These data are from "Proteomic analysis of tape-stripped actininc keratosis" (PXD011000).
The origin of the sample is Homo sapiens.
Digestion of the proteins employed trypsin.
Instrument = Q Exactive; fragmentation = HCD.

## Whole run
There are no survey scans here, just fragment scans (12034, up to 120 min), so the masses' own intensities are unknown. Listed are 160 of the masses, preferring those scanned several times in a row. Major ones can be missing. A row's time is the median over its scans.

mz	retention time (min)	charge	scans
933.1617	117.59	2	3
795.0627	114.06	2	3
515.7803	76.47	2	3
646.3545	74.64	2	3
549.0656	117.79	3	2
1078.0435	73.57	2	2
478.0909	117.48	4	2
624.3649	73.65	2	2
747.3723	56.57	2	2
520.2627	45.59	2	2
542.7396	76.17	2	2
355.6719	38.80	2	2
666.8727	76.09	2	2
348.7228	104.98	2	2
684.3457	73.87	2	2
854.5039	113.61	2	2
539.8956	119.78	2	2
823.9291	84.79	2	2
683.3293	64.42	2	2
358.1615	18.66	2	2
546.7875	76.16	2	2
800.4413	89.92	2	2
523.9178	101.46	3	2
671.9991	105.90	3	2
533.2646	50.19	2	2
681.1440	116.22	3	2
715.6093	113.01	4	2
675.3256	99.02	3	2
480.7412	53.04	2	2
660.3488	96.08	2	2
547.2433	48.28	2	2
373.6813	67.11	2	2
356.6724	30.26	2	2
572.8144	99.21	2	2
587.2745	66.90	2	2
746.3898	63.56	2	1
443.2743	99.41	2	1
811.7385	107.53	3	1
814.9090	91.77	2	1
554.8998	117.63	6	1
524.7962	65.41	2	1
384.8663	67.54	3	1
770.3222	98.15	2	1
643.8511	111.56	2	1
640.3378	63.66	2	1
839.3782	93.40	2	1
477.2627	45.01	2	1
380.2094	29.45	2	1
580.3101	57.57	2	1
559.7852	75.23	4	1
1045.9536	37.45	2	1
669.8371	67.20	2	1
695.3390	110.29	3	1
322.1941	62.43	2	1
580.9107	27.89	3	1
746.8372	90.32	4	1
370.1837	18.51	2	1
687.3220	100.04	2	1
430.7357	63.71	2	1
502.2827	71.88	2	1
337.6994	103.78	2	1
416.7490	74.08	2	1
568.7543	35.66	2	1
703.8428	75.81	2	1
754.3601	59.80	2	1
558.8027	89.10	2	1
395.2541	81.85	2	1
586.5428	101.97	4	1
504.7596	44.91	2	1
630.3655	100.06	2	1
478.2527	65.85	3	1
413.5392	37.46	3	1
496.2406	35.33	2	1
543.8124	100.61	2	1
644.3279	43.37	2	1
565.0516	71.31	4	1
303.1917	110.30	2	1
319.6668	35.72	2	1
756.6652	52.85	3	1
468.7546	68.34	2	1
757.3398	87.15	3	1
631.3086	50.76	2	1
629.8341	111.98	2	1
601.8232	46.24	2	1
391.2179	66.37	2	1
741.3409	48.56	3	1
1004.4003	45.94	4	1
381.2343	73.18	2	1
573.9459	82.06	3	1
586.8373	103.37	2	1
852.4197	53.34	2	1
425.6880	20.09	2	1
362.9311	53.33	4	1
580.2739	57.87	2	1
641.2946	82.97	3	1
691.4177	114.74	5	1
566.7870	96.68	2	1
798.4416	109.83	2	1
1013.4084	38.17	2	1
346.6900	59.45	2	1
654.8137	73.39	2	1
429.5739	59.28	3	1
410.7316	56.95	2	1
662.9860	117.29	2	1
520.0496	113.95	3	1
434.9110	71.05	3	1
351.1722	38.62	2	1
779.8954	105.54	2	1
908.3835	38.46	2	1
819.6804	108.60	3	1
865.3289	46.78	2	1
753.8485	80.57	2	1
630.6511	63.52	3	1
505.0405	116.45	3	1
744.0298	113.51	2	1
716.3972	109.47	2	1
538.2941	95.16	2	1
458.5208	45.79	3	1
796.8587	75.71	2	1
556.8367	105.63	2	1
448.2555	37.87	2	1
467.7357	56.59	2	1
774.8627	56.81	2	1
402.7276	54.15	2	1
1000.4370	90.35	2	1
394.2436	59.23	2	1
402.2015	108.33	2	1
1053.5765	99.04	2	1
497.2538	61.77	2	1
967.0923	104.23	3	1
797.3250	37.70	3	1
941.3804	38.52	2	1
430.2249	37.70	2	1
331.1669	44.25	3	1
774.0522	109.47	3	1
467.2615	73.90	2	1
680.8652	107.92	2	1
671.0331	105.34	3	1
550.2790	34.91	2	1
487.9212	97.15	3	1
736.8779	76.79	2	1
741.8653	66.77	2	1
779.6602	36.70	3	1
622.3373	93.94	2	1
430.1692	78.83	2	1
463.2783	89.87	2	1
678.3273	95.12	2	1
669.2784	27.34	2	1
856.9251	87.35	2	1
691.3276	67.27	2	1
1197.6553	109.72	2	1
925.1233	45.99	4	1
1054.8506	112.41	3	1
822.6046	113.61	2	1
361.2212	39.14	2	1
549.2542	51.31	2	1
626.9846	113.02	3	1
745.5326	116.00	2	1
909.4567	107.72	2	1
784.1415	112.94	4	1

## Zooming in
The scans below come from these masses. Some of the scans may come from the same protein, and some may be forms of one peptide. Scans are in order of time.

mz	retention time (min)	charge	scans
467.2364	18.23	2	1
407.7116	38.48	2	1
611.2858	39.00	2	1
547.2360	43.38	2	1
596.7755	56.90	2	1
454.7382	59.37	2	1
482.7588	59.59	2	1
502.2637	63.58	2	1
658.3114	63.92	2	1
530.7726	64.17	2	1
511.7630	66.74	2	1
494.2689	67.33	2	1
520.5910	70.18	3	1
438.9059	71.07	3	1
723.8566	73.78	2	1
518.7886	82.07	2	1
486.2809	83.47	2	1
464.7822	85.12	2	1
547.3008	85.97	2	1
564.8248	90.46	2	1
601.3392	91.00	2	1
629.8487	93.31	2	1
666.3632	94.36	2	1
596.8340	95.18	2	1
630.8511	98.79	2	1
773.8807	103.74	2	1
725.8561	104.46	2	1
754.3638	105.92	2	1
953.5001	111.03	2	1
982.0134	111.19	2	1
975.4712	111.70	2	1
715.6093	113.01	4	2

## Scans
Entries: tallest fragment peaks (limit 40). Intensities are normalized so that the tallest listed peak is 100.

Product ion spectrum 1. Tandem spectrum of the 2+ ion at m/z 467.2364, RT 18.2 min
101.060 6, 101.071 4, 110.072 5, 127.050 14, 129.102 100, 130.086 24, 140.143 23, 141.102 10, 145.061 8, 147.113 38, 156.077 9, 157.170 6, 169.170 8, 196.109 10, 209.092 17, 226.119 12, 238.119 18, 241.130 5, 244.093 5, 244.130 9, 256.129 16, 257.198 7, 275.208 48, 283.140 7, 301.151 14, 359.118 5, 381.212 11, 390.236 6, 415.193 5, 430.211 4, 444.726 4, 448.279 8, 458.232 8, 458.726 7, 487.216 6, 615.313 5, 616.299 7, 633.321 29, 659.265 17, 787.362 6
Rank 1: (cam)-DKNEDKK
Certainty: good
Could also be: D(cam)KNEDKK (speculative)
Positional isomers that this scan does not fully resolve.
Fragment ions for the first candidate: 129.102 is y1-H2O, 130.086 is y1-NH3, 145.061 is a1, 147.113 is y1, 244.093 is internal NE, 244.130 is internal DK, 257.198 is y2-H2O, 275.208 is y2, 283.140 is b2-H2O, 301.151 is b2, 359.118 is internal NED, 381.212 is y6++, 390.236 is y3, 415.193 is b3, 458.232 is parent-H2O++, 458.726 is parent-NH3++, 487.216 is internal KNED, 615.313 is y5-H2O, 616.299 is y5-NH3, 633.321 is y5, 659.265 is b5, 787.362 is b6

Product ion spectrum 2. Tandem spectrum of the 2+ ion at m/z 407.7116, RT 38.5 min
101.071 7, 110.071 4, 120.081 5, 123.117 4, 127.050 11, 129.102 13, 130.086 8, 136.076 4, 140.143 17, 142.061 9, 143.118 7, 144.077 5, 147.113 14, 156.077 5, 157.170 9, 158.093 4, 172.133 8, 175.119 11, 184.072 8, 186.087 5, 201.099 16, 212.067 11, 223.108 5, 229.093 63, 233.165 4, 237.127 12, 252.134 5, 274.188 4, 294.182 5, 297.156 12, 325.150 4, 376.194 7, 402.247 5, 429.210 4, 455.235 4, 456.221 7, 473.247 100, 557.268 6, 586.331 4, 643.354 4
Rank 1: (cam)-NGIPSNR
Certainty: good
Fragment ions: 144.077 is a1, 158.093 is y1-NH3, 175.119 is y1, 201.099 is a2, 212.067 is b2-NH3, 229.093 is b2, 237.127 is y4++, 325.150 is b3-NH3, 376.194 is y3, 455.235 is y4-H2O, 456.221 is y4-NH3, 473.247 is y4, 586.331 is y5, 643.354 is y6

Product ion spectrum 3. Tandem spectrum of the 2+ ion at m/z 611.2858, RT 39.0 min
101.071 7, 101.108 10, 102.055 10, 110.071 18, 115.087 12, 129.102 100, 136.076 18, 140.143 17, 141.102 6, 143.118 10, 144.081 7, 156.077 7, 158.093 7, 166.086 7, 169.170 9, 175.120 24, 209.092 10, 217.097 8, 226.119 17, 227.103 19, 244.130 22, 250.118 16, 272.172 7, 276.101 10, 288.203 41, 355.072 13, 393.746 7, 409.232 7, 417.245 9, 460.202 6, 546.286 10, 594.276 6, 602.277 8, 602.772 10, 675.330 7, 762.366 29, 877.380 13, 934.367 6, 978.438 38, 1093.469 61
Rank 1: KDTDSEEEIR
Certainty: firm
Fragment ions: 101.108 is a1, 102.055 is imm. E, 158.093 is y1-NH3, 175.120 is y1, 226.119 is b2-H2O, 227.103 is b2-NH3, 244.130 is b2, 288.203 is y2, 417.245 is y3, 460.202 is b4, 546.286 is y4, 602.277 is parent-H2O++, 602.772 is parent-NH3++, 675.330 is y5, 762.366 is y6, 877.380 is y7, 934.367 is b8, 978.438 is y8, 1093.469 is y9

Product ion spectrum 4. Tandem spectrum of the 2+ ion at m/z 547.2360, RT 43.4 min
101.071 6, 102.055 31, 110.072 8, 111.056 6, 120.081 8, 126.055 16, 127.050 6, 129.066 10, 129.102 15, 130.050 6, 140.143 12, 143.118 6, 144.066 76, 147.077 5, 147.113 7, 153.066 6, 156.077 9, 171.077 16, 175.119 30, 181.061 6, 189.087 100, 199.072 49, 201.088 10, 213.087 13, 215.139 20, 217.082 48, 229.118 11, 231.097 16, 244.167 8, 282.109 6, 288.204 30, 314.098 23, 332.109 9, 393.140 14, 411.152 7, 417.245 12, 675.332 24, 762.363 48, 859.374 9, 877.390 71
Relative to scan 3, this peptide measures about 128.10 Da lighter. Shared peaks include that scan's y1, y2, y3, y5, y6 and y7. Shifted by that mass: that scan's b4 to 332.109 (b3 here).
Rank 1: DTDSEEEIR
Certainty: firm
Fragment ions: 102.055 is imm. E, 175.119 is y1, 189.087 is a2, 199.072 is b2-H2O, 217.082 is b2, 288.204 is y2, 314.098 is b3-H2O, 332.109 is b3, 417.245 is y3, 675.332 is y5, 762.363 is y6, 859.374 is y7-H2O, 877.390 is y7

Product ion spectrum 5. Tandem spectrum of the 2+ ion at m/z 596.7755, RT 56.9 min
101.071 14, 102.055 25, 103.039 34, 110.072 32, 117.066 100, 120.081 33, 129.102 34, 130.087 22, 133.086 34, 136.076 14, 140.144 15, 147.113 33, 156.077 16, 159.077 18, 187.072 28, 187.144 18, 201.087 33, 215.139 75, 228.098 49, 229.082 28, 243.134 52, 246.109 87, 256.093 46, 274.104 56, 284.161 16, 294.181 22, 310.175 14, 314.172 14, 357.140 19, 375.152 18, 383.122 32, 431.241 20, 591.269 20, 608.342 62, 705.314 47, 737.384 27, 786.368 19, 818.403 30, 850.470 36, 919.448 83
Rank 1: (cam)-SETINC(cam)HFK
Certainty: fair
Could also be: SE(cam)TINC(cam)HFK (speculative)
Positional isomers that this scan does not fully resolve.
Fragment ions for the first candidate: 102.055 is imm. E, 110.072 is imm. H, 117.066 is a1, 120.081 is imm. F, 129.102 is y1-H2O, 130.087 is y1-NH3, 147.113 is y1, 187.144 is internal TI-CO, 215.139 is internal TI, 246.109 is a2, 256.093 is b2-H2O, 274.104 is b2, 294.181 is y2, 357.140 is b3-H2O, 375.152 is b3, 431.241 is y3, 591.269 is y4, 705.314 is y5, 818.403 is y6, 919.448 is y7

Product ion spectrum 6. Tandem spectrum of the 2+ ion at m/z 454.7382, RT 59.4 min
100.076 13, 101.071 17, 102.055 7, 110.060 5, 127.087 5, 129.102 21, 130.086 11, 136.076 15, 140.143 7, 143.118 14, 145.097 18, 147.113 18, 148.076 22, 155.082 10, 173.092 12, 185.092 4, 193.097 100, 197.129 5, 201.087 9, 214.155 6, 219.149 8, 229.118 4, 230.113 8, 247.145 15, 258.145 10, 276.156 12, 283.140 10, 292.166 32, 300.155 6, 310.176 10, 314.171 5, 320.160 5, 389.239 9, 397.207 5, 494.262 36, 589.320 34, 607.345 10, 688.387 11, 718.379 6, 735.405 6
Rank 1: (cam)-YVAEIEK
Certainty: good
Fragment ions: 102.055 is imm. E, 129.102 is y1-H2O, 130.086 is y1-NH3, 136.076 is imm. Y, 147.113 is y1, 173.092 is internal AE-CO, 193.097 is a1, 201.087 is internal AE, 258.145 is y2-H2O, 276.156 is y2, 292.166 is a2, 300.155 is internal VAE, 314.171 is internal AEI, 320.160 is b2, 389.239 is y3, 589.320 is y5, 688.387 is y6

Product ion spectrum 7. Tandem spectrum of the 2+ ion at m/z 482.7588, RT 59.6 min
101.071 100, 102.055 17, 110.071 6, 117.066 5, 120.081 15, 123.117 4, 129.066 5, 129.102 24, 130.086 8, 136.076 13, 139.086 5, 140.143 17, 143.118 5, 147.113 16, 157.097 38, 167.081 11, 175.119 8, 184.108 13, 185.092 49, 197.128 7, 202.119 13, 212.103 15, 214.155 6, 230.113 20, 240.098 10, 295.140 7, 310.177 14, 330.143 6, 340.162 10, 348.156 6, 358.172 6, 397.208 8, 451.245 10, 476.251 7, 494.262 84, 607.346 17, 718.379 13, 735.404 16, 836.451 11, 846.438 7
Rank 1: (cam)-ATQIPSYK
Certainty: good
Fragment ions: 101.071 is a1, 129.066 is b1, 129.102 is y1-H2O, 130.086 is y1-NH3, 136.076 is imm. Y, 147.113 is y1, 157.097 is internal PS-CO, 167.081 is internal PS-H2O, 185.092 is internal PS, 202.119 is a2, 212.103 is b2-H2O, 230.113 is b2, 310.177 is y2, 330.143 is internal PSY-H2O, 340.162 is b3-H2O, 348.156 is internal PSY, 358.172 is b3, 397.208 is y3, 476.251 is y4-H2O, 494.262 is y4, 607.346 is y5, 718.379 is y6-NH3, 735.404 is y6, 836.451 is y7

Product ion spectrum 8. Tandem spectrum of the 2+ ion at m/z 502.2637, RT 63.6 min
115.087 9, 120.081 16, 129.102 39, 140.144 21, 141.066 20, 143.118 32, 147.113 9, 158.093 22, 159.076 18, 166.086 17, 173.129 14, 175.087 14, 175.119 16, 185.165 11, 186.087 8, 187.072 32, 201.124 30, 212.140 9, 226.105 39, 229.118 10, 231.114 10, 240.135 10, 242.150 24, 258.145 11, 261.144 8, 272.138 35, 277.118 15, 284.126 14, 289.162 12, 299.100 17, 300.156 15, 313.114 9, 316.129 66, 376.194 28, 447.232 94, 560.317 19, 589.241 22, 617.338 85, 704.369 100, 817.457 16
Rank 1: ADLSGIASGGR
Certainty: firm
Fragment ions: 158.093 is y1-NH3, 159.076 is a2, 173.129 is internal LS-CO, 175.119 is y1, 187.072 is b2, 201.124 is internal LS, 229.118 is internal DL, 240.135 is internal LSG-H2O, 242.150 is internal GIA, 258.145 is internal LSG, 272.138 is y3-NH3, 289.162 is y3, 300.156 is b3, 376.194 is y4, 447.232 is y5, 560.317 is y6, 617.338 is y7, 704.369 is y8, 817.457 is y9

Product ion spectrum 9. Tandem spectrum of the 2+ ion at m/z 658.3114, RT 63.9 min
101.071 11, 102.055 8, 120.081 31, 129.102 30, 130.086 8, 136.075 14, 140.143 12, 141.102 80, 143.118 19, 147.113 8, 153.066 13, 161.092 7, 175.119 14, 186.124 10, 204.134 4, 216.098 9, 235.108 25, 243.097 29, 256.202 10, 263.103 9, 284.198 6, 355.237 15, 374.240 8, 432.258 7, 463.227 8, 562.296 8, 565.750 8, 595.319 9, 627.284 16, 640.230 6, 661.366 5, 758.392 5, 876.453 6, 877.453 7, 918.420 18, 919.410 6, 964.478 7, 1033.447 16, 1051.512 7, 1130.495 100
Rank 1: (cam)-KPDC(cam)YYSIGR
Certainty: fair
Could also be: K(cam)PDC(cam)YYSIGR (speculative)
Positional isomers that this scan does not fully resolve.
Fragment ions for the first candidate: 136.075 is imm. Y, 175.119 is y1, 186.124 is b1, 432.258 is y4, 565.750 is y9++, 595.319 is y5, 758.392 is y6, 918.420 is y7, 1033.447 is y8, 1130.495 is y9

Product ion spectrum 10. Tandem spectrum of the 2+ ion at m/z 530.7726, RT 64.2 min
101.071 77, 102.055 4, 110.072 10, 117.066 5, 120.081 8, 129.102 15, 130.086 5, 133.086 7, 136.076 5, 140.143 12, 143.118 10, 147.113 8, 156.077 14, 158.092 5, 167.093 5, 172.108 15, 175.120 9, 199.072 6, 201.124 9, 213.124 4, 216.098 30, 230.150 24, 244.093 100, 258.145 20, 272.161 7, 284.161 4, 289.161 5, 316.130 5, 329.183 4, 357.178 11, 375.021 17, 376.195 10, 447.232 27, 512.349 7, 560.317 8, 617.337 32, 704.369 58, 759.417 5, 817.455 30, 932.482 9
Relative to scan 8, the neutral mass is about 57.02 Da heavier. Shared peaks include scan 8's y1, y3, y4, y5, y6, y7, y8 and y9. Moved by the same mass: that scan's b2 to 244.093, b3 to 357.178.
Rank 1: (cam)-ADLSGIASGGR
Certainty: good
Fragment ions: 101.071 is a1, 158.092 is y1-NH3, 175.120 is y1, 201.124 is internal LS, 216.098 is a2, 244.093 is b2, 258.145 is internal LSG, 272.161 is internal IAS, 289.161 is y3, 329.183 is a3, 357.178 is b3, 376.195 is y4, 447.232 is y5, 560.317 is y6, 617.337 is y7, 704.369 is y8, 817.455 is y9, 932.482 is y10

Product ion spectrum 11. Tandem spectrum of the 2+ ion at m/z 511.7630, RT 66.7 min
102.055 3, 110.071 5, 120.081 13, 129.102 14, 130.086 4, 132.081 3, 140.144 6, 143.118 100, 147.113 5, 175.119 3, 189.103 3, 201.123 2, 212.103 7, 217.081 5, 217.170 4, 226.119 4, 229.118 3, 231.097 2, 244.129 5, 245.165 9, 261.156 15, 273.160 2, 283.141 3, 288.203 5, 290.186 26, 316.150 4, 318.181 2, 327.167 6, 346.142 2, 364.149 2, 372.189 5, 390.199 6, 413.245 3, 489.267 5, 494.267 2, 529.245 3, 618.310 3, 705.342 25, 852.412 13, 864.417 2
Rank 1: (cam)-LFSEVENK
Certainty: good
Fragment ions: 102.055 is imm. E, 120.081 is imm. F, 129.102 is y1-H2O, 130.086 is y1-NH3, 143.118 is a1, 147.113 is y1, 201.123 is internal EV-CO, 217.081 is internal SE, 229.118 is internal EV, 244.129 is y2-NH3, 261.156 is y2, 290.186 is a2, 316.150 is internal SEV, 318.181 is b2, 346.142 is internal FSE-H2O, 364.149 is internal FSE, 372.189 is y3-H2O, 390.199 is y3, 489.267 is y4, 618.310 is y5, 705.342 is y6, 852.412 is y7

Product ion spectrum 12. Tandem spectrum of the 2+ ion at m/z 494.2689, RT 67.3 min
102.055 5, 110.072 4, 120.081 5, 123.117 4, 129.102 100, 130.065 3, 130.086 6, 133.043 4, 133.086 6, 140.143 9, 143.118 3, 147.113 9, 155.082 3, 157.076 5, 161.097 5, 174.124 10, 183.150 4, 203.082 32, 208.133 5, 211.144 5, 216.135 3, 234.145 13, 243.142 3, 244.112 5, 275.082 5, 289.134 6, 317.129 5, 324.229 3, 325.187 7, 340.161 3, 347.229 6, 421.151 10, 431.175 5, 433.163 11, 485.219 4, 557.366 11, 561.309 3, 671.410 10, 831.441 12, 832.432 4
Rank 1: (cam)-VC(cam)NPIISK
Certainty: good
Fragment ions: 129.102 is a1, 130.086 is y1-NH3, 133.043 is imm. C(cam), 147.113 is y1, 183.150 is internal PI-CO, 211.144 is internal PI, 216.135 is y2-H2O, 234.145 is y2, 275.082 is internal C(cam)N, 289.134 is a2, 317.129 is b2, 324.229 is internal PII, 325.187 is internal NPI, 347.229 is y3, 431.175 is b3, 485.219 is internal C(cam)NPI, 557.366 is y5, 671.410 is y6, 831.441 is y7

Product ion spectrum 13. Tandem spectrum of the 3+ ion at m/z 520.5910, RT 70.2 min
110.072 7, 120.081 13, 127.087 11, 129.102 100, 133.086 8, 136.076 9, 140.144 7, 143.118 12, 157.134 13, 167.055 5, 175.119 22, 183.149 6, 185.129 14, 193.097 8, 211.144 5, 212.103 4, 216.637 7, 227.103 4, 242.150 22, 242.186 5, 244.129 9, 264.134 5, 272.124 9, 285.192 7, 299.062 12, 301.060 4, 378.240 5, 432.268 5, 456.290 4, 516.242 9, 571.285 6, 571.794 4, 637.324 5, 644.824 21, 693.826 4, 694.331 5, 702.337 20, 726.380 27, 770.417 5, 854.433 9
Rank 1: (cam)-VDFTNHLEDTRR
Certainty: tentative
Fragment ions: 110.072 is imm. H, 120.081 is imm. F, 129.102 is a1, 175.119 is y1, 216.637 is y3++, 244.129 is a2, 272.124 is b2, 432.268 is y3, 571.285 is y9++, 644.824 is y10++, 693.826 is y11-NH3++, 694.331 is y11-NH3++ M+1, 702.337 is y11++

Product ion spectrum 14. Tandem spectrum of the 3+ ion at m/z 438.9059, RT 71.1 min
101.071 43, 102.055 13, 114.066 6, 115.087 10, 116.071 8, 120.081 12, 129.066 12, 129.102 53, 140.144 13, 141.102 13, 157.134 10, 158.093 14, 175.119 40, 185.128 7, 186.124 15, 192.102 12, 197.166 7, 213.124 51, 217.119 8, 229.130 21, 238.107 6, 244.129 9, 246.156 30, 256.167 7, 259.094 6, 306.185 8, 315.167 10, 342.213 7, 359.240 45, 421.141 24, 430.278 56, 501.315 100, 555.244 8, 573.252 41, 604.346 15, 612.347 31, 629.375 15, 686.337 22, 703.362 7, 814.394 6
Rank 1: (cam)-KEEELQAALAR
Certainty: tentative
Could also be: KE(cam)EELQAALAR (speculative)
Positional isomers that this scan does not fully resolve.
Fragment ions for the first candidate: 101.071 is imm. Q, 102.055 is imm. E, 157.134 is internal AL-CO, 158.093 is y1-NH3, 175.119 is y1, 185.128 is internal AL, 186.124 is b1, 229.130 is y2-NH3, 246.156 is y2, 256.167 is internal AAL, 259.094 is internal EE, 315.167 is b2, 342.213 is y3-NH3, 359.240 is y3, 430.278 is y4, 501.315 is y5, 555.244 is b4-H2O, 573.252 is b4, 612.347 is y6-NH3, 629.375 is y6, 686.337 is b5, 814.394 is b6

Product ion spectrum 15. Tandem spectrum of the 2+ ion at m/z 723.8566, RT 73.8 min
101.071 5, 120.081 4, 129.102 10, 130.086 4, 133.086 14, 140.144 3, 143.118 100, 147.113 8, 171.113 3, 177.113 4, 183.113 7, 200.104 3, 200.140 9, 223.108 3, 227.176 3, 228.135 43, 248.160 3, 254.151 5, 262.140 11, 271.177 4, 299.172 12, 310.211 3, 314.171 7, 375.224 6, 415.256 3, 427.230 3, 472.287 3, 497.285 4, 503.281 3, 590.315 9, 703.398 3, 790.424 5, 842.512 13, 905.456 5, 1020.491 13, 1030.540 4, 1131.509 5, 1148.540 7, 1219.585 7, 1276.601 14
Rank 1: (cam)-LGAQDDSLSQIDK
Certainty: good
Fragment ions: 101.071 is imm. Q, 129.102 is y1-H2O, 130.086 is y1-NH3, 143.118 is a1, 147.113 is y1, 171.113 is b1, 200.104 is internal AQ, 200.140 is a2, 228.135 is b2, 262.140 is y2, 271.177 is a3, 299.172 is b3, 375.224 is y3, 427.230 is b4, 503.281 is y4, 590.315 is y5, 703.398 is y6, 790.424 is y7, 905.456 is y8, 1020.491 is y9, 1131.509 is y10-NH3, 1148.540 is y10, 1219.585 is y11, 1276.601 is y12

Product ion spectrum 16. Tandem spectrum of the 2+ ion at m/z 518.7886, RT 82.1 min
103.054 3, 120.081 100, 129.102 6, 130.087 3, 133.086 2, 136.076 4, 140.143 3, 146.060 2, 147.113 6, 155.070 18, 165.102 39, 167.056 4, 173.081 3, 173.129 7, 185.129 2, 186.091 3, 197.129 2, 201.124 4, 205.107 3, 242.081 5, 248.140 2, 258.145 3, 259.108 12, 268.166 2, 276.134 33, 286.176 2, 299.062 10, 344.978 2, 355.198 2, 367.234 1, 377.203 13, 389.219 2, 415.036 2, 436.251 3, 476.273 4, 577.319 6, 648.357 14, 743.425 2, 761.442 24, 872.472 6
Rank 1: FQIATVTEK
Certainty: firm
Fragment ions: 120.081 is imm. F, 129.102 is y1-H2O, 130.087 is y1-NH3, 147.113 is y1, 173.129 is internal TV-CO, 185.129 is internal IA, 201.124 is internal TV, 248.140 is a2, 258.145 is y2-H2O, 259.108 is b2-NH3, 268.166 is internal IAT-H2O, 276.134 is b2, 286.176 is internal IAT, 377.203 is y3, 389.219 is b3, 436.251 is y8-H2O++, 476.273 is y4, 577.319 is y5, 648.357 is y6, 743.425 is y7-H2O, 761.442 is y7, 872.472 is y8-NH3

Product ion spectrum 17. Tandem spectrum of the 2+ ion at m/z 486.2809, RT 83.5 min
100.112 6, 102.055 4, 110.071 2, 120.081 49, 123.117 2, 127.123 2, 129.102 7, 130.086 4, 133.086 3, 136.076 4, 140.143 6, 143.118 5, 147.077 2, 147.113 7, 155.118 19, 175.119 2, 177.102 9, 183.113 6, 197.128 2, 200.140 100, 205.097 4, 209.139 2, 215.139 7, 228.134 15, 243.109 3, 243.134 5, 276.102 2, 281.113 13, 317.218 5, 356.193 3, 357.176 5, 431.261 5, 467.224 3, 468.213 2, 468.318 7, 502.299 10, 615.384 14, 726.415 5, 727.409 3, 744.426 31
Rank 1: (cam)-GLELANGIK
Certainty: fair
Fragment ions: 102.055 is imm. E, 129.102 is y1-H2O, 130.086 is y1-NH3, 147.113 is y1, 200.140 is a2, 215.139 is internal LE-CO, 228.134 is b2, 243.109 is internal ANG, 243.134 is internal LE, 317.218 is y3, 356.193 is internal LANG, 357.176 is b3, 431.261 is y4, 502.299 is y5, 615.384 is y6, 726.415 is y7-H2O, 744.426 is y7

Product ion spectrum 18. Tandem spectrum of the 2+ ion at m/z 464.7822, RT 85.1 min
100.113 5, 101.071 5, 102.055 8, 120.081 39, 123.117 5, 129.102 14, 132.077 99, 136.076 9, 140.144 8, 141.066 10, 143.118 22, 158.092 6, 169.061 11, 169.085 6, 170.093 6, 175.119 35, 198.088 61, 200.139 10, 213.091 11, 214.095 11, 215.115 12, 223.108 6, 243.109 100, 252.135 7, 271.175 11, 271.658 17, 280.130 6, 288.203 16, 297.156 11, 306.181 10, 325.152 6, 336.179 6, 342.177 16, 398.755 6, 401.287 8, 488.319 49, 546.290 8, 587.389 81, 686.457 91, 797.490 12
Rank 1: (cam)-GQVVSLIR
Certainty: fair
Fragment ions: 101.071 is imm. Q, 158.092 is y1-NH3, 175.119 is y1, 215.115 is a2, 243.109 is b2, 271.175 is y2-NH3, 288.203 is y2, 325.152 is b3-NH3, 342.177 is b3, 398.755 is y7-H2O++, 401.287 is y3, 488.319 is y4, 587.389 is y5, 686.457 is y6, 797.490 is y7-NH3

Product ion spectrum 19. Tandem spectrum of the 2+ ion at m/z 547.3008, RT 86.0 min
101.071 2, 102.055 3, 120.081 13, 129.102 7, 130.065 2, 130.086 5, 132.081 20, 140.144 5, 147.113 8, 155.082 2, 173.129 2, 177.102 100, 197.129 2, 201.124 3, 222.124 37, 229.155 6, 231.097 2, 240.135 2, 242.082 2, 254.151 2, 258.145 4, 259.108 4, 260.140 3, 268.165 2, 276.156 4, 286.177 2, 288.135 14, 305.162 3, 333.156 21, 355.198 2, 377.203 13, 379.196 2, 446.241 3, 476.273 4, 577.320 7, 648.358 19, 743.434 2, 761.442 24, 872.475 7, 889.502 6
Against scan 16, the neutral mass is about 57.02 Da heavier. Shared peaks include scan 16's y1, y3, y4, y5, y6 and y7. Moved by the same mass: scan 16's b2 to 333.156, b3 to 446.241.
Rank 1: (cam)-FQIATVTEK
Certainty: good
Fragment ions: 101.071 is imm. Q, 102.055 is imm. E, 120.081 is imm. F, 129.102 is y1-H2O, 130.086 is y1-NH3, 147.113 is y1, 173.129 is internal TV-CO, 177.102 is a1, 201.124 is internal TV, 231.097 is internal TE, 258.145 is y2-H2O, 268.165 is internal IAT-H2O, 276.156 is y2, 286.177 is internal IAT, 305.162 is a2, 333.156 is b2, 377.203 is y3, 446.241 is b3, 476.273 is y4, 577.320 is y5, 648.358 is y6, 743.434 is y7-H2O, 761.442 is y7, 872.475 is y8-NH3, 889.502 is y8

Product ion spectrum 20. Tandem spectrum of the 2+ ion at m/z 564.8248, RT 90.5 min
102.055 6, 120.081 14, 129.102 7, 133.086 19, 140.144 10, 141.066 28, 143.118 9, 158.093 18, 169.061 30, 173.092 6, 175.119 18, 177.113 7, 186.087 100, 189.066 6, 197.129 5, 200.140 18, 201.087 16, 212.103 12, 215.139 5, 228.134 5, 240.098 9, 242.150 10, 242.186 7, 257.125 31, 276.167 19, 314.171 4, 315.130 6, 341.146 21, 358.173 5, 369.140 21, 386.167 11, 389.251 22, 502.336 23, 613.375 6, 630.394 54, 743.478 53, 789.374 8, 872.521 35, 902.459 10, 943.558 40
Rank 1: ANAQ(deam)IQILTR
Certainty: firm
Fragment ions: 158.093 is a2, 169.061 is b2-NH3, 173.092 is internal AQ(deam)-CO, 175.119 is y1, 186.087 is b2, 197.129 is internal LT-H2O, 201.087 is internal AQ(deam), 215.139 is internal LT, 240.098 is b3-NH3, 242.150 is internal IQ, 257.125 is b3, 276.167 is y2, 314.171 is internal AQ(deam)I, 315.130 is internal NAQ(deam), 358.173 is a4, 369.140 is b4-NH3, 386.167 is b4, 389.251 is y3, 502.336 is y4, 630.394 is y5, 743.478 is y6, 872.521 is y7, 943.558 is y8

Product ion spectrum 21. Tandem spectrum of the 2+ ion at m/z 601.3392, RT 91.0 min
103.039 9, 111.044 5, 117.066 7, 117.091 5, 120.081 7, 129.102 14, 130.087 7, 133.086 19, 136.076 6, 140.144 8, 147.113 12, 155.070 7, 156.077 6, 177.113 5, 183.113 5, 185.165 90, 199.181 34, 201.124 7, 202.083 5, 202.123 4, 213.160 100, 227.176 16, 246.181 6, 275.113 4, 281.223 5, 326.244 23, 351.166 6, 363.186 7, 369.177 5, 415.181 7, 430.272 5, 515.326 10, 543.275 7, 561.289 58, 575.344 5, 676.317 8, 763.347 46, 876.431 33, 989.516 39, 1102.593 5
Rank 1: VLLISDPTTDK
Certainty: firm
Fragment ions: 129.102 is y1-H2O, 130.087 is y1-NH3, 147.113 is y1, 183.113 is internal IS-H2O, 185.165 is a2, 199.181 is internal LL-CO, 201.124 is internal IS, 213.160 is b2, 227.176 is internal LL, 326.244 is b3, 363.186 is y3, 415.181 is internal DPTT, 543.275 is y5-H2O, 561.289 is y5, 676.317 is y6, 763.347 is y7, 876.431 is y8, 989.516 is y9, 1102.593 is y10

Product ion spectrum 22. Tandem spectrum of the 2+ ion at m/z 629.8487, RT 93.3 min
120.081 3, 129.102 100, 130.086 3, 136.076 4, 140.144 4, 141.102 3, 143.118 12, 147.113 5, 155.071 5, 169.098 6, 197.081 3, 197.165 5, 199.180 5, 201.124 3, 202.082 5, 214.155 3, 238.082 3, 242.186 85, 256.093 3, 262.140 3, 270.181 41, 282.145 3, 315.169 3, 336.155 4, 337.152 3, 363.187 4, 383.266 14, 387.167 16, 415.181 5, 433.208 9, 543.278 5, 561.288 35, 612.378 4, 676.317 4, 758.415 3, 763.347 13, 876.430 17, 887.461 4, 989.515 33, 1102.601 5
Relative to scan 21, the neutral mass is about 57.02 Da heavier. The peaks in common include scan 21's y1, y3, y5, y6, y7, y8, y9 and y10. Shifted by that mass: that scan's b2 to 270.181, b3 to 383.266.
Rank 1: (cam)-VLLISDPTTDK
Certainty: good
Fragment ions: 129.102 is a1, 130.086 is y1-NH3, 147.113 is y1, 201.124 is internal IS, 242.186 is a2, 262.140 is y2, 270.181 is b2, 363.187 is y3, 383.266 is b3, 415.181 is internal DPTT, 543.278 is y5-H2O, 561.288 is y5, 676.317 is y6, 763.347 is y7, 876.430 is y8, 989.515 is y9, 1102.601 is y10

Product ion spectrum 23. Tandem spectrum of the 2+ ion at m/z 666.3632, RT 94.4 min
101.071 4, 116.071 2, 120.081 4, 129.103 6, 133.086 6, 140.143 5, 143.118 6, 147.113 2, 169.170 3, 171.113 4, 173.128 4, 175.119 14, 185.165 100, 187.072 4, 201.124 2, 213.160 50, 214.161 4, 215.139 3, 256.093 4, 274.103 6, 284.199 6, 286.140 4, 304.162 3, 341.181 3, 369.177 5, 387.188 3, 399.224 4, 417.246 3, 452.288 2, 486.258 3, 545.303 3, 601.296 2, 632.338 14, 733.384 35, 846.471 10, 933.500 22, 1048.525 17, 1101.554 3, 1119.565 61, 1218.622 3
Rank 1: VLADSSLE(cam)GQKK
Certainty: speculative
Could also be: VLADSSLEGQK(cam)K (speculative)
Positional isomers that this scan does not fully resolve.
Fragment ions for the first candidate: 101.071 is imm. Q, 129.103 is y1-H2O, 147.113 is y1, 173.128 is internal SL-CO, 185.165 is a2, 187.072 is internal AD, 201.124 is internal SL, 213.160 is b2, 256.093 is internal ADS-H2O, 274.103 is internal ADS, 284.199 is b3, 369.177 is internal SLE(cam)-H2O, 387.188 is internal SLE(cam), 399.224 is b4, 486.258 is b5, 846.471 is y7, 933.500 is y8, 1048.525 is y9, 1101.554 is y10-H2O, 1119.565 is y10

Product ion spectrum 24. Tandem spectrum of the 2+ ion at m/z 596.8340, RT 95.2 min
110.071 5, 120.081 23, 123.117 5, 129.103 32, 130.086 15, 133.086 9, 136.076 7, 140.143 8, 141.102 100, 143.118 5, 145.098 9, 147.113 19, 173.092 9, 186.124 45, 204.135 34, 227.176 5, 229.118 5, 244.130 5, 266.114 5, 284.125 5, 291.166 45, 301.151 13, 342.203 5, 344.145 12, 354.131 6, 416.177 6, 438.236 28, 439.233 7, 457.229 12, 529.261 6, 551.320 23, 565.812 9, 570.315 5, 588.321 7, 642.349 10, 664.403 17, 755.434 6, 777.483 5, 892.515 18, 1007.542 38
Rank 1: (cam)-KDDIILFSGK
Certainty: good
Fragment ions: 120.081 is imm. F, 129.103 is y1-H2O, 130.086 is y1-NH3, 147.113 is y1, 186.124 is b1, 204.135 is y2, 227.176 is internal II, 229.118 is internal DI, 284.125 is b2-NH3, 291.166 is y3, 301.151 is b2, 342.203 is internal DII, 344.145 is internal DDI, 416.177 is b3, 438.236 is y4, 457.229 is internal DDII, 529.261 is b4, 551.320 is y5, 588.321 is parent-NH3++, 642.349 is b5, 664.403 is y6, 755.434 is b6, 777.483 is y7, 892.515 is y8, 1007.542 is y9

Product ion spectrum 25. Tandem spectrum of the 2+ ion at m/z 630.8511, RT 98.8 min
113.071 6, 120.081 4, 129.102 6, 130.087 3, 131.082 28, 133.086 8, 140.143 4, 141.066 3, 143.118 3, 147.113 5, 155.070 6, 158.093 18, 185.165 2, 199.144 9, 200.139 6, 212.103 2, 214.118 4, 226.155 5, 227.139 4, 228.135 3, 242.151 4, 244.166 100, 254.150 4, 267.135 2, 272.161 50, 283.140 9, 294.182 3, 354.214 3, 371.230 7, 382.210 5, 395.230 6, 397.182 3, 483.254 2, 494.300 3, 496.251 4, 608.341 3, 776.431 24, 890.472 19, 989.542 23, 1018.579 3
Rank 1: (cam)-TLVNPANVTFK
Certainty: fair
Fragment ions: 120.081 is imm. F, 129.102 is y1-H2O, 130.087 is y1-NH3, 131.082 is a1, 147.113 is y1, 212.103 is internal NP, 214.118 is internal VN, 244.166 is a2, 254.150 is b2-H2O, 272.161 is b2, 283.140 is internal NPA, 294.182 is y2, 371.230 is b3, 382.210 is internal VNPA, 395.230 is y3, 397.182 is internal NPAN, 483.254 is internal PANVT, 494.300 is y4, 608.341 is y5, 776.431 is y7, 890.472 is y8, 989.542 is y9

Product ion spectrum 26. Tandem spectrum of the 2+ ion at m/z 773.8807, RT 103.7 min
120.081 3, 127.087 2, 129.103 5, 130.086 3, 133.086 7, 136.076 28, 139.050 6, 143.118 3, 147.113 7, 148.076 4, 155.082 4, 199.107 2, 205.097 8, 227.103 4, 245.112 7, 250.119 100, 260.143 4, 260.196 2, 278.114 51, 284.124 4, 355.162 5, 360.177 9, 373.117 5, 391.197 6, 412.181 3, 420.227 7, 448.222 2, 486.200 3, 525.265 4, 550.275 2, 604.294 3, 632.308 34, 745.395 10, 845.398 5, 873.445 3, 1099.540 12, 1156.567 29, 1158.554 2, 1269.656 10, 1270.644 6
Rank 1: (cam)-GYLGPEQLPDC(cam)LK
Certainty: fair
Fragment ions: 127.087 is internal GP-CO, 129.103 is y1-H2O, 130.086 is y1-NH3, 136.076 is imm. Y, 147.113 is y1, 155.082 is internal GP, 199.107 is internal PE-CO, 227.103 is internal PE, 250.119 is a2, 260.196 is y2, 278.114 is b2, 284.124 is internal GPE, 355.162 is internal PEQ, 373.117 is internal PDC(cam), 391.197 is b3, 412.181 is internal GPEQ, 420.227 is y3, 448.222 is b4, 486.200 is internal LPDC(cam), 550.275 is y9++, 632.308 is y5, 745.395 is y6, 873.445 is y7, 1099.540 is y9, 1156.567 is y10, 1269.656 is y11

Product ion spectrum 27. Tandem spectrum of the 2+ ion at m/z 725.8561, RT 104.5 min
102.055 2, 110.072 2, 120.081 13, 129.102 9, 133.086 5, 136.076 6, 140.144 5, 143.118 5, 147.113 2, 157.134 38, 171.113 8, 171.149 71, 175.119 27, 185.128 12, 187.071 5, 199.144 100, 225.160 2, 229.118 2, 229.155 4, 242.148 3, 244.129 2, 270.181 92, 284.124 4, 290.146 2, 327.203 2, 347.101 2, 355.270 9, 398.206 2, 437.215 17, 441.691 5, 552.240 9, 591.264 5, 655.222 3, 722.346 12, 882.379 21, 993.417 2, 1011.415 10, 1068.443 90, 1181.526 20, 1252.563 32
Rank 1: VVAIGEC(cam)GLDFDR
Certainty: firm
Fragment ions: 102.055 is imm. E, 120.081 is imm. F, 143.118 is internal VA-CO, 157.134 is internal AI-CO, 171.113 is internal VA, 171.149 is a2, 175.119 is y1, 185.128 is internal AI, 187.071 is internal GE, 199.144 is b2, 229.118 is internal LD, 242.148 is internal AIG, 270.181 is b3, 290.146 is y2, 347.101 is internal GEC(cam), 437.215 is y3, 441.691 is y7++, 552.240 is y4, 591.264 is y10++, 722.346 is y6, 882.379 is y7, 993.417 is y8-H2O, 1011.415 is y8, 1068.443 is y9, 1181.526 is y10, 1252.563 is y11

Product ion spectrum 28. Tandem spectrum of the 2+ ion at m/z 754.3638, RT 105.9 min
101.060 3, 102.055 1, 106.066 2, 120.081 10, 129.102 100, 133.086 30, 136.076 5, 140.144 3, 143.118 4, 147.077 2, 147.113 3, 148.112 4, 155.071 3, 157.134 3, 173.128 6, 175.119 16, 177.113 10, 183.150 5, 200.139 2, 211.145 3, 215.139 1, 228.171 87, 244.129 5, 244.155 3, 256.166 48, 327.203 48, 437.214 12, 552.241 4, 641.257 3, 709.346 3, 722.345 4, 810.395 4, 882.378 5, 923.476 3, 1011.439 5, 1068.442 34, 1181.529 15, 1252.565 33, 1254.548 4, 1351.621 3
Against scan 27, this peptide measures about 57.02 Da heavier. Recurring here: that scan's y1, y3, y4, y6, y7, y9, y10 and y11. Shifted by that mass: that scan's b2 to 256.166, b3 to 327.203.
Rank 1: (cam)-VVAIGEC(cam)GLDFDR
Certainty: good
Fragment ions: 102.055 is imm. E, 120.081 is imm. F, 129.102 is a1, 175.119 is y1, 228.171 is a2, 256.166 is b2, 327.203 is b3, 437.214 is y3, 552.241 is y4, 722.345 is y6, 882.378 is y7, 1068.442 is y9, 1181.529 is y10, 1252.565 is y11, 1351.621 is y12

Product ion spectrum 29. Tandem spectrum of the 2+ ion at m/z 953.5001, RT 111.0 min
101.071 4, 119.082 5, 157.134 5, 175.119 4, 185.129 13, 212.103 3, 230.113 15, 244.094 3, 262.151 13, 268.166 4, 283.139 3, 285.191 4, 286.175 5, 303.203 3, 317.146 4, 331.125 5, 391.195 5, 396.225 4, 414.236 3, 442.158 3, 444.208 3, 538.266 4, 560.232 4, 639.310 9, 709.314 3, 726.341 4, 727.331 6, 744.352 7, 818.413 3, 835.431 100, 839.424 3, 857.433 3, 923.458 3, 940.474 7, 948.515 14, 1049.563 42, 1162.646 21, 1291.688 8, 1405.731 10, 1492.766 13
Rank 1: LATQSNEITIPVTFESR
Certainty: firm
Fragment ions: 101.071 is imm. Q, 157.134 is a2, 175.119 is y1, 185.129 is b2, 212.103 is internal TQ-H2O, 230.113 is internal TQ, 244.094 is internal NE, 262.151 is y2, 268.166 is b3-H2O, 286.175 is b3, 317.146 is internal TQS, 331.125 is internal SNE, 391.195 is y3, 396.225 is b4-H2O, 414.236 is b4, 444.208 is internal SNEI, 538.266 is y4, 639.310 is y5, 726.341 is b7-H2O, 727.331 is b7-NH3, 744.352 is b7, 835.431 is y7, 839.424 is b8-H2O, 857.433 is b8, 940.474 is b9-H2O, 948.515 is y8, 1049.563 is y9, 1162.646 is y10, 1291.688 is y11, 1405.731 is y12, 1492.766 is y13

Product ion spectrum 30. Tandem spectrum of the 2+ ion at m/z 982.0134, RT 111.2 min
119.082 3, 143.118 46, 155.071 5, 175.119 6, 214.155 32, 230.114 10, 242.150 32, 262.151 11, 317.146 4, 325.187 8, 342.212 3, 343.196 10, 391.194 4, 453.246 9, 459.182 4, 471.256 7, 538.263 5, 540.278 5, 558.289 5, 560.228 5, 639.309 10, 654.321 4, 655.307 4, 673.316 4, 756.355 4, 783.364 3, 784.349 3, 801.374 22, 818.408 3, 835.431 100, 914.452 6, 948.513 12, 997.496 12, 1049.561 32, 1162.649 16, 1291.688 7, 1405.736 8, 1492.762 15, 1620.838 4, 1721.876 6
Relative to scan 29, this peptide measures about 57.03 Da heavier. Shared peaks include that scan's y5, y7, y8, y9, y10, y11, y12 and y13. Shifted by that mass: that scan's b2 to 242.150, b3 to 343.196, b4 to 471.256, b7 to 801.374, b8 to 914.452.
Rank 1: (cam)-LATQSNEITIPVTFESR
Certainty: tentative
Fragment ions: 143.118 is a1, 175.119 is y1, 214.155 is a2, 230.114 is internal TQ, 242.150 is b2, 262.151 is y2, 317.146 is internal TQS, 325.187 is b3-H2O, 343.196 is b3, 391.194 is y3, 453.246 is b4-H2O, 459.182 is internal QSNE, 471.256 is b4, 538.263 is y4, 540.278 is b5-H2O, 558.289 is b5, 639.309 is y5, 654.321 is b6-H2O, 655.307 is b6-NH3, 783.364 is b7-H2O, 784.349 is b7-NH3, 801.374 is b7, 818.408 is y7-NH3, 835.431 is y7, 914.452 is b8, 948.513 is y8, 997.496 is b9-H2O, 1049.561 is y9, 1162.649 is y10, 1291.688 is y11, 1405.736 is y12, 1492.762 is y13, 1721.876 is y15

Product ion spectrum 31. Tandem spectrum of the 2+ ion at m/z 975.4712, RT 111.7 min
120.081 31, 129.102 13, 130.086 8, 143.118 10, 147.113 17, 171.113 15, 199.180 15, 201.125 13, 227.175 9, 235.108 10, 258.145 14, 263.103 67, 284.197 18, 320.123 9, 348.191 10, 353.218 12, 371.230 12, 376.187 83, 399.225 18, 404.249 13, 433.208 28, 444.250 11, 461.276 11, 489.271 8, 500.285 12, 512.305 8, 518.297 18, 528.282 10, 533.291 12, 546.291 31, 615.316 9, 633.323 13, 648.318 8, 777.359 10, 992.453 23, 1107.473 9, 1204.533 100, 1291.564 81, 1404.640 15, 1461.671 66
Rank 1: FDIIGLSPDSQEDESGIK
Certainty: firm
Fragment ions: 120.081 is imm. F, 129.102 is y1-H2O, 130.086 is y1-NH3, 143.118 is internal IG-CO, 147.113 is y1, 171.113 is internal IG, 199.180 is internal II-CO, 201.125 is internal LS, 227.175 is internal II, 235.108 is a2, 258.145 is internal GLS, 263.103 is b2, 284.197 is internal IIG, 348.191 is a3, 371.230 is internal IGLS, 376.187 is b3, 399.225 is internal DIIG, 404.249 is y4, 461.276 is a4, 489.271 is b4, 518.297 is a5, 528.282 is b5-H2O, 533.291 is y5, 546.291 is b5, 648.318 is y6, 777.359 is y7, 992.453 is y9, 1107.473 is y10, 1204.533 is y11, 1291.564 is y12, 1404.640 is y13, 1461.671 is y14

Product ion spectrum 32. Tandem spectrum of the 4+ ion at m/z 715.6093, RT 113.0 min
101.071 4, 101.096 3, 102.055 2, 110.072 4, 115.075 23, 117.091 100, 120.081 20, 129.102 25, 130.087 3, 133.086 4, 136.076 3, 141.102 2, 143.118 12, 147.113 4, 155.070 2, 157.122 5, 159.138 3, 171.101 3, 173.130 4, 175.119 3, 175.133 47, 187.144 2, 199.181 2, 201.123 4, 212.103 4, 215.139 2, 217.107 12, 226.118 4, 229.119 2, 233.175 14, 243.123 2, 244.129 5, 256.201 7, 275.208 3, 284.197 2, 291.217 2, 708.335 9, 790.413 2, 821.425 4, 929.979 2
Rank 1: IEKPSLLTM(ox)MKEN(deam)FPNFLSAC(cam)DKK as its M+1 isotope
Certainty: speculative
Could also be: IEKPSLLTM(ox)MKENFPN(deam)FLSAC(cam)DKK as its M+1 isotope (speculative)
Fragment ions for the first candidate: 102.055 is imm. E, 120.081 is imm. F, 129.102 is y1-H2O, 130.087 is y1-NH3, 147.113 is y1, 215.139 is a2, 275.208 is y2, 708.335 is y6, 821.425 is y7

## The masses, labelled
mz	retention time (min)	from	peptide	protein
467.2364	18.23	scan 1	(cam)-DKNEDKK (site uncertain)	S100A7 (or a close relative)
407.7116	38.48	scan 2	(cam)-NGIPSNR	LYPLA1
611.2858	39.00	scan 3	KDTDSEEEIR	CALM1
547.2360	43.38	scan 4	DTDSEEEIR	CALM1
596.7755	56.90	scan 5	(cam)-SETINC(cam)HFK (uncertain)	SERPINB7, if the peptide is right
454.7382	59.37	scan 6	(cam)-YVAEIEK	PSMA7
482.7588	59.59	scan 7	(cam)-ATQIPSYK	ACP3
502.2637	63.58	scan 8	ADLSGIASGGR	SERPINB7
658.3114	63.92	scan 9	(cam)-KPDC(cam)YYSIGR (site uncertain)	CPM
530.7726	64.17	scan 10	(cam)-ADLSGIASGGR	SERPINB7
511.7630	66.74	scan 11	(cam)-LFSEVENK	IDE
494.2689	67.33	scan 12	(cam)-VC(cam)NPIISK	HSPA2
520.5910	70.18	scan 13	(cam)-VDFTNHLEDTRR (only a guess)	SERPINB7, if the peptide is right
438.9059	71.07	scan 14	(cam)-KEEELQAALAR (uncertain)	MYH9 (or a close relative), if the peptide is right
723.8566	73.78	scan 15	(cam)-LGAQDDSLSQIDK	SERPINB7
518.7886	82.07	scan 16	FQIATVTEK	PSMB4
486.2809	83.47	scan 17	(cam)-GLELANGIK (uncertain)	IDE, if the peptide is right
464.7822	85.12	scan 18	(cam)-GQVVSLIR (uncertain)	CAPN1, if the peptide is right
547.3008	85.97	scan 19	(cam)-FQIATVTEK	PSMB4
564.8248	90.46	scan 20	ANAQ(deam)IQILTR	CD207
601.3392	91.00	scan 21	VLLISDPTTDK	IDE
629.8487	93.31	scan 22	(cam)-VLLISDPTTDK	IDE
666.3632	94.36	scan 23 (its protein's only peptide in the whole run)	VLADSSLE(cam)GQKK (only a guess)	SERPINB12, if the peptide is right (rests on one peptide)
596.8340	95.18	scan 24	(cam)-KDDIILFSGK	SERPINB7
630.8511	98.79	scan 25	(cam)-TLVNPANVTFK (uncertain)	LYPLA1, if the peptide is right
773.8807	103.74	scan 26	(cam)-GYLGPEQLPDC(cam)LK (uncertain)	MDH2, if the peptide is right
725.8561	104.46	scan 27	VVAIGEC(cam)GLDFDR	TATDN1
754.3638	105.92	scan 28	(cam)-VVAIGEC(cam)GLDFDR	TATDN1
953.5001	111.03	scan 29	LATQSNEITIPVTFESR	HSPB1
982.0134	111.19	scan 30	(cam)-LATQSNEITIPVTFESR (uncertain)	HSPB1, if the peptide is right
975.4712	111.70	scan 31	FDIIGLSPDSQEDESGIK	LYPLA1
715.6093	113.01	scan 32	IEKPSLLTM(ox)MKEN(deam)FPNFLSAC(cam)DKK as its M+1 isotope (only a guess)	S100A7 (or a close relative), if the peptide is right

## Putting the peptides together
- Scans 2 and 31: 2 peptides of Acyl-protein thioesterase 1 (LYPLA1, O75608). These scans cover residues 73-90 and 106-112 of its 230 residues. Scan 25 may belong here too.
- Scans 3 and 4: 2 peptides of Calmodulin-1 (CALM1, P0DP23). These scans cover residues 78-87 of its 149 residues.
- Scans 8, 10, 15 and 24: 3 peptides of Serpin B7 (SERPINB7, O75635). These scans cover residues 44-56, 305-315 and 367-376 of its 380 residues. Scans 5 and 13 may belong here too.
- Scans 11, 21 and 22: 2 peptides of Insulin-degrading enzyme (IDE, P14735). These scans cover residues 75-85 and 274-281 of its 1019 residues. Scan 17 may belong here too.